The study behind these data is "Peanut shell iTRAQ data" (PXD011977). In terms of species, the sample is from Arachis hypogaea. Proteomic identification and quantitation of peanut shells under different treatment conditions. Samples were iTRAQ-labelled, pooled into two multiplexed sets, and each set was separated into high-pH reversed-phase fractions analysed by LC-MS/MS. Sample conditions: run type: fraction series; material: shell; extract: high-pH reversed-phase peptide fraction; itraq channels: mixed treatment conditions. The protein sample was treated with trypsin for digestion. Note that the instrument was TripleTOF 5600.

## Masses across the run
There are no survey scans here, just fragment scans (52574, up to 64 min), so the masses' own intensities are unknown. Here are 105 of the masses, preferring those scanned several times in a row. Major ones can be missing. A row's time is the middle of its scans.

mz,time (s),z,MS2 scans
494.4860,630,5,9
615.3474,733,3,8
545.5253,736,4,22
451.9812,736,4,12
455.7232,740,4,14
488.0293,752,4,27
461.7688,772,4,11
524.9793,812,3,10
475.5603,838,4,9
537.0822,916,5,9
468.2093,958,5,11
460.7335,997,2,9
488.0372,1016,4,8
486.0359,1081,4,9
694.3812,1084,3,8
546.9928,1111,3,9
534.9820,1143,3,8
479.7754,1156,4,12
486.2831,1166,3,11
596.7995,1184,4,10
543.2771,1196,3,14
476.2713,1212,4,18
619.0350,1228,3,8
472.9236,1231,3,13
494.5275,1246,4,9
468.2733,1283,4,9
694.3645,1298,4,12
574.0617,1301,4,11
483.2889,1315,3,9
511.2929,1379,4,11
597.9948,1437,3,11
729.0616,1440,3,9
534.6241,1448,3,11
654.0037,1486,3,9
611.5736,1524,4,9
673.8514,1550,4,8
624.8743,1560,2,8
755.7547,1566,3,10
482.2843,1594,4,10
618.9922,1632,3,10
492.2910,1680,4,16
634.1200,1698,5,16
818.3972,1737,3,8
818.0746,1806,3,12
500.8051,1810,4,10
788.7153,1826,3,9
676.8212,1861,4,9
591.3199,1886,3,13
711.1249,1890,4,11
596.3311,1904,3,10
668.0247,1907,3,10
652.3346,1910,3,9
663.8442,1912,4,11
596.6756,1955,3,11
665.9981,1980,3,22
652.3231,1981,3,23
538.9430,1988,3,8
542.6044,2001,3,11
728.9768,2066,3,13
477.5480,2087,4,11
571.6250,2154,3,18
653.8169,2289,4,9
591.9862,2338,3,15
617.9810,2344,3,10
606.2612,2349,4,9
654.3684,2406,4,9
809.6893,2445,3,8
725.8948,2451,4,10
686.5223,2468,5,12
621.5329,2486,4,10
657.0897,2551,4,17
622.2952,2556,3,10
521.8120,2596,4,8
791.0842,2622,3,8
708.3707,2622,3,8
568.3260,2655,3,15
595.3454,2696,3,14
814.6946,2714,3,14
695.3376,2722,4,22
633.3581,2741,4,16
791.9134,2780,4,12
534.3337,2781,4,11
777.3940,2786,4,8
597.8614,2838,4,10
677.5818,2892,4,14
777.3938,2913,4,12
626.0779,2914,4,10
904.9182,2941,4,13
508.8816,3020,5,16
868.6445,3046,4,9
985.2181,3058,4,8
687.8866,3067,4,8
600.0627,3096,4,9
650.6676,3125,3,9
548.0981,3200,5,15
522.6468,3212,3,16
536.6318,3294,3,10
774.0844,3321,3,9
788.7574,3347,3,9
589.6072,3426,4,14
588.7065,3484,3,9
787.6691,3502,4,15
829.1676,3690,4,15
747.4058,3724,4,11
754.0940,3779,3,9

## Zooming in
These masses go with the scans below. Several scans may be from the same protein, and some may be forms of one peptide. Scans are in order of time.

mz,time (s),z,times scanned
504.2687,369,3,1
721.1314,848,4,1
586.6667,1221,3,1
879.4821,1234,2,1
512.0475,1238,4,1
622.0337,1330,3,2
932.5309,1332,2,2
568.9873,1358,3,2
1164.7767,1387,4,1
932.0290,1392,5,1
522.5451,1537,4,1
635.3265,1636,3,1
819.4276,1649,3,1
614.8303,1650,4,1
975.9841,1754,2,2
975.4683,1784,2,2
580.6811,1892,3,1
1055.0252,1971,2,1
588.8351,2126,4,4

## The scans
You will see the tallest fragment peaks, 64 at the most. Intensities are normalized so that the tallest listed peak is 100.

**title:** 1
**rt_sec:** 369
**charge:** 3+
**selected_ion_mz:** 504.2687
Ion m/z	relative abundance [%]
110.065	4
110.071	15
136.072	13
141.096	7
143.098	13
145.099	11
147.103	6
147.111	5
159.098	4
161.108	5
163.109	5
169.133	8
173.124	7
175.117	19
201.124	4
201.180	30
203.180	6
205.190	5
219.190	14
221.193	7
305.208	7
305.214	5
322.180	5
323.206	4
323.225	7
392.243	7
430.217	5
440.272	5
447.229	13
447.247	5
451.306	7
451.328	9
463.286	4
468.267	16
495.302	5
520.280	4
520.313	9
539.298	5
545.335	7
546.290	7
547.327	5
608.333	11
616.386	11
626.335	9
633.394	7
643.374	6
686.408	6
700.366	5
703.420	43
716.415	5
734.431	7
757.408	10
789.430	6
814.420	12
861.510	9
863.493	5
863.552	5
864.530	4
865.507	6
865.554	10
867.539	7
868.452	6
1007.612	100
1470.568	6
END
Proposed peptide: (+304.21)-YASAGGGPVNASR
Confidence in the match: 0.99
Explained peaks: 175.117 y1; 447.229 y4; 546.290 y5; 322.180 y6++; 700.366 y7; 757.408 y8; 814.420 y9; 468.267 b1; 626.335 b3; 868.452 b7; 608.333 b3-H2O; 440.272 a1; 136.072 imm Y; 305.208 intact tag

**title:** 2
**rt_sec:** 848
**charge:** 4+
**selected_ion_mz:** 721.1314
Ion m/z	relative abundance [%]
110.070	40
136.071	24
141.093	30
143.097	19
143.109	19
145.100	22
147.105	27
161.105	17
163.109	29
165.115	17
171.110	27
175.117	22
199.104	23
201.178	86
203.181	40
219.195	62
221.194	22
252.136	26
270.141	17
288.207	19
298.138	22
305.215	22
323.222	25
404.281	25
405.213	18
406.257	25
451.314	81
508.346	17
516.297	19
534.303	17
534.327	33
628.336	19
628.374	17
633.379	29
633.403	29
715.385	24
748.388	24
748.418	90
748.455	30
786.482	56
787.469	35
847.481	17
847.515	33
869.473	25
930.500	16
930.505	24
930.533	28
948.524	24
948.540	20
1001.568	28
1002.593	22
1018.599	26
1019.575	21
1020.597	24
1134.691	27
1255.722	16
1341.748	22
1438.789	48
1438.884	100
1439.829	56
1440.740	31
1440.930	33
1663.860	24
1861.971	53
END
Proposed peptide: (+304.21)-TQVDVTAPTAYSSPSGEVPTHK(+304.21) with an M+1 precursor
Confidence in the match: 0.99
Explained peaks: 451.314 y1; 786.482 y4; 715.385 y11++; 1663.860 y13; 1861.971 y15; 406.257 b1; 534.327 b2; 633.379 b3; 748.418 b4; 847.481 b5; 948.524 b6; 1019.575 b7; 930.533 b6-H2O; 1001.568 b7-H2O; 110.070 imm H; 305.215 intact tag

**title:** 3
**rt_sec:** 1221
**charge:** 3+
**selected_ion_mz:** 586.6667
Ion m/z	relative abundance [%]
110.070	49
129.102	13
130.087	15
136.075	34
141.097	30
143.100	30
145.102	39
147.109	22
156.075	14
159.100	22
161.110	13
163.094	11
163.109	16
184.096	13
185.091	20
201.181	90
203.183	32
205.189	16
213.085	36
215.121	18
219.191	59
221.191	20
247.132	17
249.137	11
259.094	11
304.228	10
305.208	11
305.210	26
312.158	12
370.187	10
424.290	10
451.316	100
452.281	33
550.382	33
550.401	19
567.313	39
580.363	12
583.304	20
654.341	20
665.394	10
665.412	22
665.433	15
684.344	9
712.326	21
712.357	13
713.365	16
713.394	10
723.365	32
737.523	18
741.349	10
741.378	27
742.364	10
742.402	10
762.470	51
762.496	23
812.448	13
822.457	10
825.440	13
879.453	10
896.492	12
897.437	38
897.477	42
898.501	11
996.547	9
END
Proposed peptide: (+304.21)-FDSSVGVPDVK(+304.21)
Confidence in the match: 0.99
Explained peaks: 451.316 y1; 550.382 y2; 665.412 y3; 762.470 y4; 452.281 b1; 567.313 b2; 654.341 b3; 741.378 b4; 897.477 b6; 996.547 b7; 723.365 b4-H2O; 879.453 b6-H2O; 424.290 a1; 312.158 VPD internal

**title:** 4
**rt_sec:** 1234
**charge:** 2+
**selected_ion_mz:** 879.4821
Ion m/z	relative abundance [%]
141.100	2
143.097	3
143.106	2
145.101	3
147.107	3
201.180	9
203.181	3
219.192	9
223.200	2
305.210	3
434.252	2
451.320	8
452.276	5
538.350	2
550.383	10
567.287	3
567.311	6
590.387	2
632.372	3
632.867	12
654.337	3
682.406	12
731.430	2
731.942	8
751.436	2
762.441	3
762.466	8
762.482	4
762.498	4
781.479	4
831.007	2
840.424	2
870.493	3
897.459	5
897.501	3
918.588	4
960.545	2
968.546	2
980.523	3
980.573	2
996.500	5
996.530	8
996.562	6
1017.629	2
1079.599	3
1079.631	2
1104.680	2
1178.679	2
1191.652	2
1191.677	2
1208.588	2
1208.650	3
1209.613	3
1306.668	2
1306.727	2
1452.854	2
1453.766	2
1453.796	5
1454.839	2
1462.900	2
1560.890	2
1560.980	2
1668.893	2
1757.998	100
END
The same neutral mass as scan 3, at another charge and at about the same time. The peaks in common include scan 3's b1, b2, b3, b6, b7, y1, y2 and y4.
Proposed peptide: (+304.21)-FDSSVGVPDVK(+304.21)
Confidence in the match: 0.99
Explained peaks: 451.320 y1; 550.383 y2; 762.466 y4; 1017.629 y7; 1191.677 y9; 1306.727 y10; 452.276 b1; 567.311 b2; 654.337 b3; 840.424 b5; 897.459 b6; 996.530 b7; 1208.588 b9; 870.493 parent-H2O++; 305.210 intact tag

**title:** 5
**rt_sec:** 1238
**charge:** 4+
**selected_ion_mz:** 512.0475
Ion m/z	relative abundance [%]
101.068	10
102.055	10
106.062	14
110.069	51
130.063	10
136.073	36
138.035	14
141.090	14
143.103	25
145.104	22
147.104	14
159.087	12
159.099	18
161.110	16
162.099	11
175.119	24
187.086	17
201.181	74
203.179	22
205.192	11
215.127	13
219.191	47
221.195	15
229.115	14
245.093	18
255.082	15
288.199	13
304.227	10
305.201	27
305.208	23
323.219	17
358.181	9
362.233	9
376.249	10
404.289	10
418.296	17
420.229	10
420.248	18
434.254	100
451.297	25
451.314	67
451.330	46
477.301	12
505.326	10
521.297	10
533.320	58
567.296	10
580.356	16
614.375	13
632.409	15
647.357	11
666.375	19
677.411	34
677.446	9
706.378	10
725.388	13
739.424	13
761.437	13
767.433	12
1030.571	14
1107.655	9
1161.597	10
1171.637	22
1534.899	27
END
Proposed peptide: (+304.21)-EVVELPM(+15.99)LHPEK(+304.21)
Confidence in the match: 0.98
Explained peaks: 451.314 y1; 580.356 y2; 677.411 y3; 1171.637 y7; 434.254 b1; 533.320 b2; 761.437 b4; 614.375 b3-H2O; 505.326 a2; 102.055 imm E; 110.069 imm H; 305.208 intact tag

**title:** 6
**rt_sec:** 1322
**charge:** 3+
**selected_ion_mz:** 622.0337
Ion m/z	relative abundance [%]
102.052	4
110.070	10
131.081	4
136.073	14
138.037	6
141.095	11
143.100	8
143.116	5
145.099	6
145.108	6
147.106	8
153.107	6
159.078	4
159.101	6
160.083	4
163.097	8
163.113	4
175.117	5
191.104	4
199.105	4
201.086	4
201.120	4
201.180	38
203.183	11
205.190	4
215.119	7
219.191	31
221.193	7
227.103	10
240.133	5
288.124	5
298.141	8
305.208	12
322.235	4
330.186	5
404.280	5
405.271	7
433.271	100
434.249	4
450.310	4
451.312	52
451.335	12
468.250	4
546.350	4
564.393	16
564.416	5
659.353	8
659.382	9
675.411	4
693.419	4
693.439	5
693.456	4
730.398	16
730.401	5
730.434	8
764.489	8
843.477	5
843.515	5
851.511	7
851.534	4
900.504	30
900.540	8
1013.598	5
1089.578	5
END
Proposed peptide: (+304.21)-QPEALGISAELK(+304.21)
Confidence in the match: 0.99
Explained peaks: 451.312 y1; 564.393 y2; 693.439 y3; 764.489 y4; 851.511 y5; 433.271 b1; 730.401 b4; 843.477 b5; 900.504 b6; 1013.598 b7; 659.382 y10-NH3++; 405.271 a1; 298.141 PEA internal

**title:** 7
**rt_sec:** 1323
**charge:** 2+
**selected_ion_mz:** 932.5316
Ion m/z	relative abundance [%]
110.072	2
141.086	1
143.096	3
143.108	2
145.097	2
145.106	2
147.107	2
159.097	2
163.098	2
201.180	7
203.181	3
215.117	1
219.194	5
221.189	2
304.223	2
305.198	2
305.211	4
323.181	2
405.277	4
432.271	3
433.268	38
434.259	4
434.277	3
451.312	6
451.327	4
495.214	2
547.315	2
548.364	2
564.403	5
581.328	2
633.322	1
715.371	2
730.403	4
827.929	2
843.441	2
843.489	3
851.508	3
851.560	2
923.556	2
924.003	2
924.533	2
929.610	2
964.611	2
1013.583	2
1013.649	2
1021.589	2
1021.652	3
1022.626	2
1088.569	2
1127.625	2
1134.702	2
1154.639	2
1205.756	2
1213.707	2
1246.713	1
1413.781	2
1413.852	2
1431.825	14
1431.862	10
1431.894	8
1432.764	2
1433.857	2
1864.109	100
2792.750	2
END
The same neutral mass as scan 6, at another charge and at about the same time. The peaks in common include scan 6's b1, b4, b5, b7, y1, y2 and y5.
Proposed peptide: (+304.21)-QPEALGISAELK(+304.21)
Confidence in the match: 0.99
Explained peaks: 451.312 y1; 564.403 y2; 851.508 y5; 964.611 y6; 1134.702 y8; 1205.756 y9; 1431.825 y11; 433.268 b1; 730.403 b4; 843.489 b5; 1013.583 b7; 1413.781 b11; 1413.852 y11-H2O; 1154.639 b9-NH3; 405.277 a1; 923.556 parent-H2O++; 581.328 PEALGI internal; 305.211 intact tag

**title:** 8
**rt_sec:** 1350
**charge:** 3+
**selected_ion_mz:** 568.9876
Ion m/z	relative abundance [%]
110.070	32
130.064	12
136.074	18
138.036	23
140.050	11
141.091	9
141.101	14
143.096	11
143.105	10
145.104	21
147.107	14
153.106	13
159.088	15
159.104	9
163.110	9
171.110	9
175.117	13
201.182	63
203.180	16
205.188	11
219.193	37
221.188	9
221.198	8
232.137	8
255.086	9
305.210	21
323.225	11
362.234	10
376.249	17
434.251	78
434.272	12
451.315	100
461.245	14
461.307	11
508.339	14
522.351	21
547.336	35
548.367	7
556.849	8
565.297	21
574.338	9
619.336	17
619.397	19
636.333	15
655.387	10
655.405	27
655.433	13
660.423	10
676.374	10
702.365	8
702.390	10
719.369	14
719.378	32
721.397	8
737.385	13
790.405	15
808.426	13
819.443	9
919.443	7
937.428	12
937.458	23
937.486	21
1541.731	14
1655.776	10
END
Proposed peptide: (+304.21)-EMATAELGFK(+304.21)
Confidence in the match: 0.98
Explained peaks: 451.315 y1; 655.405 y3; 434.251 b1; 565.297 b2; 636.333 b3; 737.385 b4; 808.426 b5; 937.458 b6; 719.369 b4-H2O; 790.405 b5-H2O; 919.443 b6-H2O; 305.210 intact tag

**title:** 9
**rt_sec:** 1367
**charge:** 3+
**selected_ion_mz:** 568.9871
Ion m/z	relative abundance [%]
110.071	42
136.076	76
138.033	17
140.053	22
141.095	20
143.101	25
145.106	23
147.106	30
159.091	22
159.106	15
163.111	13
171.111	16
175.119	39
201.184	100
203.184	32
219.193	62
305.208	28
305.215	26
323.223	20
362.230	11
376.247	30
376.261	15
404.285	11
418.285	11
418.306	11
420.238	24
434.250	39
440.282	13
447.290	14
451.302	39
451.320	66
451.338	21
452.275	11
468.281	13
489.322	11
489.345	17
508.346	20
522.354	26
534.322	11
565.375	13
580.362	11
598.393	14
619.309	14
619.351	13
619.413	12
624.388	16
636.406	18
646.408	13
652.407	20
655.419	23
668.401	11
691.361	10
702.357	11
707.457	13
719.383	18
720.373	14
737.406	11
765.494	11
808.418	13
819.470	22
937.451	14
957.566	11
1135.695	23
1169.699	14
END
The same precursor as scan 8 and at about the same time. The peaks in common include that scan's b1, b5, b6, y1 and y3.
Proposed peptide: (+304.21)-EMATAELGFK(+304.21)
Confidence in the match: 0.90
Explained peaks: 451.320 y1; 598.393 y2; 655.419 y3; 434.250 b1; 808.418 b5; 937.451 b6; 719.383 b4-H2O; 305.215 intact tag

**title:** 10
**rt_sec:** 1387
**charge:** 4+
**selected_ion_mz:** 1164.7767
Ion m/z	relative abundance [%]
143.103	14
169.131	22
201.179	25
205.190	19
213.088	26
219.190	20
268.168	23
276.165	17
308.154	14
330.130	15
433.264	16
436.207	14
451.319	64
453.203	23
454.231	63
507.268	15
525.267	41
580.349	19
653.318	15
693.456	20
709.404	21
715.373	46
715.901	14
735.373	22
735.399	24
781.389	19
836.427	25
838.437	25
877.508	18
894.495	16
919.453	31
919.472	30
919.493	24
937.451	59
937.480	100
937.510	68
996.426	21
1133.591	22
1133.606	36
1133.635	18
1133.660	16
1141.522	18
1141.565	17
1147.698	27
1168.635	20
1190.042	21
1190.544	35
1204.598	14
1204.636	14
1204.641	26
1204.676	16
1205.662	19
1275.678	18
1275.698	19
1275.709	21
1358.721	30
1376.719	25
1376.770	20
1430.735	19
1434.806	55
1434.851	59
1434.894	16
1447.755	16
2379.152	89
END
Proposed peptide: (+304.21)-TAEETTPVAATAAEESSEVVPPPEESTEEQSSGSVEEEK(+304.21)
Confidence in the match: 0.90
Explained peaks: 451.319 y1; 709.404 y3; 838.437 y4; 937.510 y5; 1141.522 y18++; 1190.042 y19++; 735.373 b4; 836.427 b5; 937.480 b6; 1133.606 b8; 1204.636 b9; 1275.678 b10; 1376.719 b11; 1447.755 b12; 919.493 y5-H2O; 919.472 b6-H2O; 1358.721 b11-H2O; 268.168 PVA internal; 330.130 AEE internal; 1190.544 y19++ isotope

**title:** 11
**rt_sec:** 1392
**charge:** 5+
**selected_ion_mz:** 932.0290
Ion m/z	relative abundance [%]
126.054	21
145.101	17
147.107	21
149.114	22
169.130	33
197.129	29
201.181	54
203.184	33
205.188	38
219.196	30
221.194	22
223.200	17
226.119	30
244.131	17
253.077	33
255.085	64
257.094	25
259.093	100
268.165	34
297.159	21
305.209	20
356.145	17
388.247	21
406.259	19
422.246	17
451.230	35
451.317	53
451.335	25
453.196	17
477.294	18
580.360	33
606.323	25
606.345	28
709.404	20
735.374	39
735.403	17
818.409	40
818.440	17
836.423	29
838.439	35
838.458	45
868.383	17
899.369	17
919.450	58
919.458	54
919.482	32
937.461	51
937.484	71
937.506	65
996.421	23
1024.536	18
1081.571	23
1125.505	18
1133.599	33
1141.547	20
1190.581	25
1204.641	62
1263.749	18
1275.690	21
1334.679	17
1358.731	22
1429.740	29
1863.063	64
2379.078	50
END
The same neutral mass as scan 10, in a different charge state and at about the same time. The peaks in common include scan 10's b8, b9, b10, y1, y3, y4, y5 and y18++.
Proposed peptide: (+304.21)-TAEETTPVAATAAEESSEVVPPPEESTEEQSSGSVEEEK(+304.21)
Confidence in the match: 0.90
Explained peaks: 451.317 y1; 580.360 y2; 709.404 y3; 838.439 y4; 937.506 y5; 1024.536 y6; 1081.571 y7; 1141.547 y18++; 2379.078 y19; 406.259 b1; 477.294 b2; 606.345 b3; 735.374 b4; 836.423 b5; 937.484 b6; 1133.599 b8; 1204.641 b9; 1275.690 b10; 818.409 b5-H2O; 919.458 b6-H2O; 1358.731 b11-H2O; 1429.740 b12-H2O; 226.119 AAT-H2O internal; 244.131 AAT internal; 268.165 PVA internal; 356.145 PEE internal; 453.196 PPEE internal

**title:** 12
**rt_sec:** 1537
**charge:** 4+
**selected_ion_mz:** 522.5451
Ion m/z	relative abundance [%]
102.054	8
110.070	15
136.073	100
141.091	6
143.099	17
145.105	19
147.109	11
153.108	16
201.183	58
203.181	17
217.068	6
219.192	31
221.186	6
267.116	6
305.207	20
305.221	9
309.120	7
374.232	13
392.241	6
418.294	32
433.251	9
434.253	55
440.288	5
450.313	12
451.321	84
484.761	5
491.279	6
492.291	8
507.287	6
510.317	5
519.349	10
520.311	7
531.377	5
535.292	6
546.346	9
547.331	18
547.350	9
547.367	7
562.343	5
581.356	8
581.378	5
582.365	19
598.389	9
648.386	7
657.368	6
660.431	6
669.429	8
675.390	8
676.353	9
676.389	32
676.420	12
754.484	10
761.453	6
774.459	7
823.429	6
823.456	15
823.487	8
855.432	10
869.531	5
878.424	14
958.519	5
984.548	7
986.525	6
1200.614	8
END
Proposed peptide: (+304.21)-LIENLSENDFRK(+304.21) with an M+1 precursor
Confidence in the match: 0.55
Competing matches: (+304.21)-LIENLSEN(+0.98)DFRK(+304.21), probability 0.30
Either deamidation, or the instrument picked a heavier isotope.
Explained peaks under the best match: 451.321 y1; 754.484 y3; 869.531 y4; 492.291 y5++; 418.294 b1; 531.377 b2; 660.431 b3; 774.459 b4; 102.054 imm E

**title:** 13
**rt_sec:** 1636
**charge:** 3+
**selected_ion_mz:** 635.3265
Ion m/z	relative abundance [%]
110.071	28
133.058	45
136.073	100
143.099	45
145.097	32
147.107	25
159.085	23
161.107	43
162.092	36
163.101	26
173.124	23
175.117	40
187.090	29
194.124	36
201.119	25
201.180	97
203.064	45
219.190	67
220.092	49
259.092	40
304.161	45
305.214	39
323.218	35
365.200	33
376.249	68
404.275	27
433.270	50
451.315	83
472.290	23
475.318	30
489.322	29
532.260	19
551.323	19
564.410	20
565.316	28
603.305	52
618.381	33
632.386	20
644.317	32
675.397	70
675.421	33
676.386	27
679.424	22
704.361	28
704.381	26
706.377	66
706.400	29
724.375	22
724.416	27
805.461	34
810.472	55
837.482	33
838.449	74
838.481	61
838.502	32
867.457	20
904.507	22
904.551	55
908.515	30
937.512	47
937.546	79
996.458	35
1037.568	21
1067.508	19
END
Proposed peptide: (+304.21)-QFGSLAEYTAVEER
Confidence in the match: 0.99
Explained peaks: 175.117 y1; 304.161 y2; 603.305 y5; 704.361 y6; 996.458 y8; 1067.508 y9; 433.270 b1; 837.482 b5; 908.515 b6; 1037.568 b7; 706.377 b4-H2O; 136.073 imm Y; 305.214 intact tag

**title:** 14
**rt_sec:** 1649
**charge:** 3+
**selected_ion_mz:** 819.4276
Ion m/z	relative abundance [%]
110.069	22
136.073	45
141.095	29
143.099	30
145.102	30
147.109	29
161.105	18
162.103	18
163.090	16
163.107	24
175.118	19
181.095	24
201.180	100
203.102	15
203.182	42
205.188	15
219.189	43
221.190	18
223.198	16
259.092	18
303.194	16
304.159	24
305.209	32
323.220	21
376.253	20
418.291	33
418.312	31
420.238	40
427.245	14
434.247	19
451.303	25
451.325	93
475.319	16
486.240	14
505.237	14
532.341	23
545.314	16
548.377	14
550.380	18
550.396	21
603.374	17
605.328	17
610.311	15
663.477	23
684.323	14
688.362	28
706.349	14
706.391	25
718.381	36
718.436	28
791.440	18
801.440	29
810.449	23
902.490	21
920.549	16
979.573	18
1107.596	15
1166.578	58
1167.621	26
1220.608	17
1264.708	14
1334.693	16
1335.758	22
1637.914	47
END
Proposed peptide: (+304.21)-LGGADTTMDPTLDSNLVK(+304.21)
Confidence in the match: 0.99
Explained peaks: 451.325 y1; 550.380 y2; 663.477 y3; 979.573 y6; 418.291 b1; 475.319 b2; 532.341 b3; 603.374 b4; 1166.578 b9; 810.449 y12-H2O++; 801.440 b6-H2O; 902.490 b7-H2O

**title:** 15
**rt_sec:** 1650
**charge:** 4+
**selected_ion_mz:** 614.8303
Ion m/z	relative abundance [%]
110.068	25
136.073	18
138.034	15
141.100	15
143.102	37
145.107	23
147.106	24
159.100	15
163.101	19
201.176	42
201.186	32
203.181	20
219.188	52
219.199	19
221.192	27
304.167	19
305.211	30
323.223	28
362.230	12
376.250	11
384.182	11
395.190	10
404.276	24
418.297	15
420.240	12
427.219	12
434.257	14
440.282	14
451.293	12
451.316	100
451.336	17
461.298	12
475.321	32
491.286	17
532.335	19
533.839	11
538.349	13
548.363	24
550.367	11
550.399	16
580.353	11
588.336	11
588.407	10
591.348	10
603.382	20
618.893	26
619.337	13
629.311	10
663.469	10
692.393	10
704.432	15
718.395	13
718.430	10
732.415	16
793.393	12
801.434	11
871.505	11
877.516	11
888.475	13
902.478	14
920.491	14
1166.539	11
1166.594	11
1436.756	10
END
Same neutral mass as scan 14, in a different charge state and at about the same time. Shared peaks include that scan's b1, b2, b3, b4, y1 and y3.
Proposed peptide: (+304.21)-LGGADTTMDPTLDSNLVK(+304.21)
Confidence in the match: 0.90
Explained peaks: 451.316 y1; 663.469 y3; 418.297 b1; 475.321 b2; 532.335 b3; 603.382 b4; 718.395 b5; 920.491 b7; 801.434 b6-H2O; 902.478 b7-H2O; 427.219 DPTL internal; 305.211 intact tag

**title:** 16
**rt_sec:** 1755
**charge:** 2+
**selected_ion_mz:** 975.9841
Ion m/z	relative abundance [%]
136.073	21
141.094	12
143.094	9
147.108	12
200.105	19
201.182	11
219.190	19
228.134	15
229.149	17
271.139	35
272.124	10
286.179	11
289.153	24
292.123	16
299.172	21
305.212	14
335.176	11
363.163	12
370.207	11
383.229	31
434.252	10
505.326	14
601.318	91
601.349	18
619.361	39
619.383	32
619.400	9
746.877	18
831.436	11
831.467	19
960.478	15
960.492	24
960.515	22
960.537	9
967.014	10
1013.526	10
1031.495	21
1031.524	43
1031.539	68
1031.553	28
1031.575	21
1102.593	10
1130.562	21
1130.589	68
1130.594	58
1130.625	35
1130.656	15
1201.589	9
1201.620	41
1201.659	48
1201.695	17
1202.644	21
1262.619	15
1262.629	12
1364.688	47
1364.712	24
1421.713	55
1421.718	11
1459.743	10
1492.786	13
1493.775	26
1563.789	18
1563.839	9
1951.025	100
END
Proposed peptide: (+304.21)-WNEQREN(+0.98)GTFPGPL with an M+1 precursor
Confidence in the match: 0.40
Explained peaks: 286.179 y3; 383.229 y4; 1262.619 b7; 1130.562 b6-NH3; 305.212 intact tag

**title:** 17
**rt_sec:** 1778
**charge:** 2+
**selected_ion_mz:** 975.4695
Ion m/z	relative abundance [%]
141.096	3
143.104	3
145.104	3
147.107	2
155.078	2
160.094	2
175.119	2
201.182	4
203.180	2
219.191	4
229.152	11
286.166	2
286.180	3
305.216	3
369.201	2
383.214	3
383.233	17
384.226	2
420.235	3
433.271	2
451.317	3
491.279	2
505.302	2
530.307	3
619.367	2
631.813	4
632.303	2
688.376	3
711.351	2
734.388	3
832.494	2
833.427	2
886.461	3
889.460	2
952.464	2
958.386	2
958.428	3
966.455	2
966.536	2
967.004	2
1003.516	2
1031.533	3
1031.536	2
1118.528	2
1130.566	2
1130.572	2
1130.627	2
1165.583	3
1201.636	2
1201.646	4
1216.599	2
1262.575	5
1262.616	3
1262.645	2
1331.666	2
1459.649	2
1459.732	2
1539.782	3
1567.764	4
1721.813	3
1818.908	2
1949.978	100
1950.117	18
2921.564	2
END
Proposed peptide: (+304.21)-WNEQREN(+0.98)GTFPGPL
Confidence in the match: 0.65
Explained peaks: 229.152 y2; 286.180 y3; 383.233 y4; 530.307 y5; 688.376 y7; 1216.599 y11; 734.388 b3; 1262.616 b7; 631.813 b7++; 1567.764 b10; 1721.813 b12; 1818.908 b13; 1130.566 b6-NH3; 1949.978 parent; 305.216 intact tag

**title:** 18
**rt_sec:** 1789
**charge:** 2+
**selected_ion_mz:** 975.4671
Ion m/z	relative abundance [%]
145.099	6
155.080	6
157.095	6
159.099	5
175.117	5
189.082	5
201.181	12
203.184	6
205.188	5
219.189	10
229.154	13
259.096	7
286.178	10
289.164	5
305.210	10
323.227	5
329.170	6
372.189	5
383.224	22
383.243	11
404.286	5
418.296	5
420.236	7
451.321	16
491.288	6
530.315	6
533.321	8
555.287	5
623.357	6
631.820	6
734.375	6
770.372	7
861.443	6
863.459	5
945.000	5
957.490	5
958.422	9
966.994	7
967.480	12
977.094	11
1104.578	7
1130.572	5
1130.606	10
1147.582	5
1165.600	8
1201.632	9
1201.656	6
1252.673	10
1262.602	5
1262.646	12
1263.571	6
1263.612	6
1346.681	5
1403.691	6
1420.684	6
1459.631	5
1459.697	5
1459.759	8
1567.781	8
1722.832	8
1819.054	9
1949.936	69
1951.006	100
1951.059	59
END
Proposed peptide: (+304.21)-WNEQREN(+0.98)GTFPGPL
Confidence in the match: 0.70
Explained peaks: 229.154 y2; 286.178 y3; 383.224 y4; 1459.697 y13; 491.288 b1; 734.375 b3; 1147.582 b6; 1262.602 b7; 1420.684 b9; 1130.572 b6-NH3; 305.210 intact tag; 1263.612 b7 isotope

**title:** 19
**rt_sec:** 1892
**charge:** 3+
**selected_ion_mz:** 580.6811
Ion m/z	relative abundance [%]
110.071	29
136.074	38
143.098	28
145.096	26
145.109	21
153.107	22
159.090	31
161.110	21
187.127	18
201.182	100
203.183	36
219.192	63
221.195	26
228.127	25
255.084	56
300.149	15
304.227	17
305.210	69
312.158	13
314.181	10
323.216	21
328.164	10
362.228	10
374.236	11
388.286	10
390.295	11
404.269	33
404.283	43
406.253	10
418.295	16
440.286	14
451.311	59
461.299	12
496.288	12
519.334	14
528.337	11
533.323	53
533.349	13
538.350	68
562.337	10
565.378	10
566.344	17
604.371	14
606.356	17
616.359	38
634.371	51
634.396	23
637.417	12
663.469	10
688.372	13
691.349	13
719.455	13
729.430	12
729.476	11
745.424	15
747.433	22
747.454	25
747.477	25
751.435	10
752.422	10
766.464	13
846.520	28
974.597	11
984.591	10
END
Proposed peptide: (+304.21)-VETIVQEVSK(+304.21)
Confidence in the match: 0.99
Explained peaks: 451.311 y1; 538.350 y2; 637.417 y3; 766.464 y4; 604.371 y8++; 404.283 b1; 533.323 b2; 634.371 b3; 747.454 b4; 846.520 b5; 974.597 b6; 616.359 b3-H2O; 305.210 intact tag

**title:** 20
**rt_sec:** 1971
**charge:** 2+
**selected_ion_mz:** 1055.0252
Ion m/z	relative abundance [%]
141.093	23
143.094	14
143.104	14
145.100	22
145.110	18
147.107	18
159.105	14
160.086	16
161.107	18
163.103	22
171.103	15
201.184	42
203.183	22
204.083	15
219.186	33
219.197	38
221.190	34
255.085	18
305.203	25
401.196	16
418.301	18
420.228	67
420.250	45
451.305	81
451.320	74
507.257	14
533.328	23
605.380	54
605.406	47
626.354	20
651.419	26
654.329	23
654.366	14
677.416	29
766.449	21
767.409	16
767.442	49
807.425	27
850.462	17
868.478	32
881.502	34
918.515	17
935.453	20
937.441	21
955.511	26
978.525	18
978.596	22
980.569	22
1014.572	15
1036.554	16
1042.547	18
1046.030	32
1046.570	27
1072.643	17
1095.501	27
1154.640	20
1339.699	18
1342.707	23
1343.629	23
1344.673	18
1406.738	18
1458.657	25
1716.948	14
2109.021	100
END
Proposed peptide: (+304.21)-DSFLTSSWDDTVK(+304.21)
Confidence in the match: 0.99
Explained peaks: 451.320 y1; 766.449 y4; 881.502 y5; 654.329 b3; 767.409 b4; 868.478 b5; 955.511 b6; 1042.547 b7; 1343.629 b9; 1458.657 b10; 850.462 b5-H2O; 626.354 a3; 1046.030 parent-H2O++

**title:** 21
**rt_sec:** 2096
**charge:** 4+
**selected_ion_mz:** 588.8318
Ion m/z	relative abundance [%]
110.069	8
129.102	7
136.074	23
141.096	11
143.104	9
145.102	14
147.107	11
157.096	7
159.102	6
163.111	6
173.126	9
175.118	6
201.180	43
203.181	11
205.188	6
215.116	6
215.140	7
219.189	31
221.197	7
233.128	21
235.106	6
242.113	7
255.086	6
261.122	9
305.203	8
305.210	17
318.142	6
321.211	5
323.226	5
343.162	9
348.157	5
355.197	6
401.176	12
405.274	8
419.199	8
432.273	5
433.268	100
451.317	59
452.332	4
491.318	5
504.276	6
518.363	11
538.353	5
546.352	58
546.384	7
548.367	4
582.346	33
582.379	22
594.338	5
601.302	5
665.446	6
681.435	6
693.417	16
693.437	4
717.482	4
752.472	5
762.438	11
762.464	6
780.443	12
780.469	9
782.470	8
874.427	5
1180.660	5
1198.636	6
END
Proposed peptide: (+304.21)-QLFSPYGTITSATVMK(+304.21)
Confidence in the match: 0.99
Explained peaks: 451.317 y1; 582.346 y2; 782.470 y4; 433.268 b1; 546.352 b2; 693.417 b3; 780.443 b4; 1198.636 b8; 762.438 b4-H2O; 405.274 a1; 518.363 a2; 318.142 PYG internal; 136.074 imm Y; 305.210 intact tag

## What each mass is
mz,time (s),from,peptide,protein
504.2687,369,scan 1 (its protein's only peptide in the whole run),(+304.21)-YASAGGGPVNASR,isoamylase (A0A445C9C7) (rests on one peptide)
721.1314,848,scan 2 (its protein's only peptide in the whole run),(+304.21)-TQVDVTAPTAYSSPSGEVPTHK(+304.21) with an M+1 precursor,2Fe-2S ferredoxin-type domain-containing protein (A0A445DH43) (rests on one peptide)
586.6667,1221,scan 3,(+304.21)-FDSSVGVPDVK(+304.21),Enoyl reductase (ER) domain-containing protein (A0A444ZV87)
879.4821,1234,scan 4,(+304.21)-FDSSVGVPDVK(+304.21),Enoyl reductase (ER) domain-containing protein (A0A444ZV87)
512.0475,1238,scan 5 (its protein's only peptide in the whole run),(+304.21)-EVVELPM(+15.99)LHPEK(+304.21),AAA+ ATPase domain-containing protein (A0A444YLN0) (rests on one peptide)
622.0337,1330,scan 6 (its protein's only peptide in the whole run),(+304.21)-QPEALGISAELK(+304.21),2Fe-2S ferredoxin-type domain-containing protein (A0A445DH43) (rests on one peptide)
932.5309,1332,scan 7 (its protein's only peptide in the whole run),(+304.21)-QPEALGISAELK(+304.21),2Fe-2S ferredoxin-type domain-containing protein (A0A445DH43) (rests on one peptide)
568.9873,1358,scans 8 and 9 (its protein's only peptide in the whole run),(+304.21)-EMATAELGFK(+304.21),ABC1 atypical kinase-like domain-containing protein (A0A445DS56) (rests on one peptide)
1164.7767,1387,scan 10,(+304.21)-TAEETTPVAATAAEESSEVVPPPEESTEEQSSGSVEEEK(+304.21),Cytochrome c oxidase subunit 6b-1 (A0A444Y9E9)
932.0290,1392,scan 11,(+304.21)-TAEETTPVAATAAEESSEVVPPPEESTEEQSSGSVEEEK(+304.21),Cytochrome c oxidase subunit 6b-1 (A0A444Y9E9)
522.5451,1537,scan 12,(+304.21)-LIENLSENDFRK(+304.21) with an M+1 precursor (uncertain),SWIM-type domain-containing protein (A0A445DAI2)
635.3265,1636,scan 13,(+304.21)-QFGSLAEYTAVEER,Enoyl reductase (ER) domain-containing protein (A0A444ZV87)
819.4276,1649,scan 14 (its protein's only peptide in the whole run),(+304.21)-LGGADTTMDPTLDSNLVK(+304.21),Peroxidase (A0A444YQU9) (rests on one peptide)
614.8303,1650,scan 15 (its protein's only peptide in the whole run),(+304.21)-LGGADTTMDPTLDSNLVK(+304.21),Peroxidase (A0A444YQU9) (rests on one peptide)
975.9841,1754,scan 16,(+304.21)-WNEQREN(+0.98)GTFPGPL with an M+1 precursor (only a guess),"Cytochrome c oxidase subunit 6b-1 (A0A444Y9E9), if the peptide is right"
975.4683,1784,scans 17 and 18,(+304.21)-WNEQREN(+0.98)GTFPGPL (uncertain),"Cytochrome c oxidase subunit 6b-1 (A0A444Y9E9), if the peptide is right"
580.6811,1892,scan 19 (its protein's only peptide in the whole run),(+304.21)-VETIVQEVSK(+304.21),Tubulin--tyrosine ligase-like protein 12 SET-like domain-containing protein (A0A445DWA4) (rests on one peptide)
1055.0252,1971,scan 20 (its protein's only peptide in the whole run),(+304.21)-DSFLTSSWDDTVK(+304.21),Peroxin-7 (A0A445BBX1) (rests on one peptide)
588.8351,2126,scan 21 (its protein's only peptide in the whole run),(+304.21)-QLFSPYGTITSATVMK(+304.21),Polyadenylate-binding protein (A0A444XTB3) (rests on one peptide)

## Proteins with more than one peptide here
- Scans 2, 6 and 7: 2 peptides of 2Fe-2S ferredoxin-type domain-containing protein (Ahy_A04g020133, A0A445DH43). These scans cover residues 174-195 and 251-262 of its 271 residues.
- Scans 3, 4 and 13: 2 peptides of Enoyl reductase (ER) domain-containing protein (Ahy_B03g062760, A0A444ZV87). These scans cover residues 93-103 and 177-190 of its 385 residues.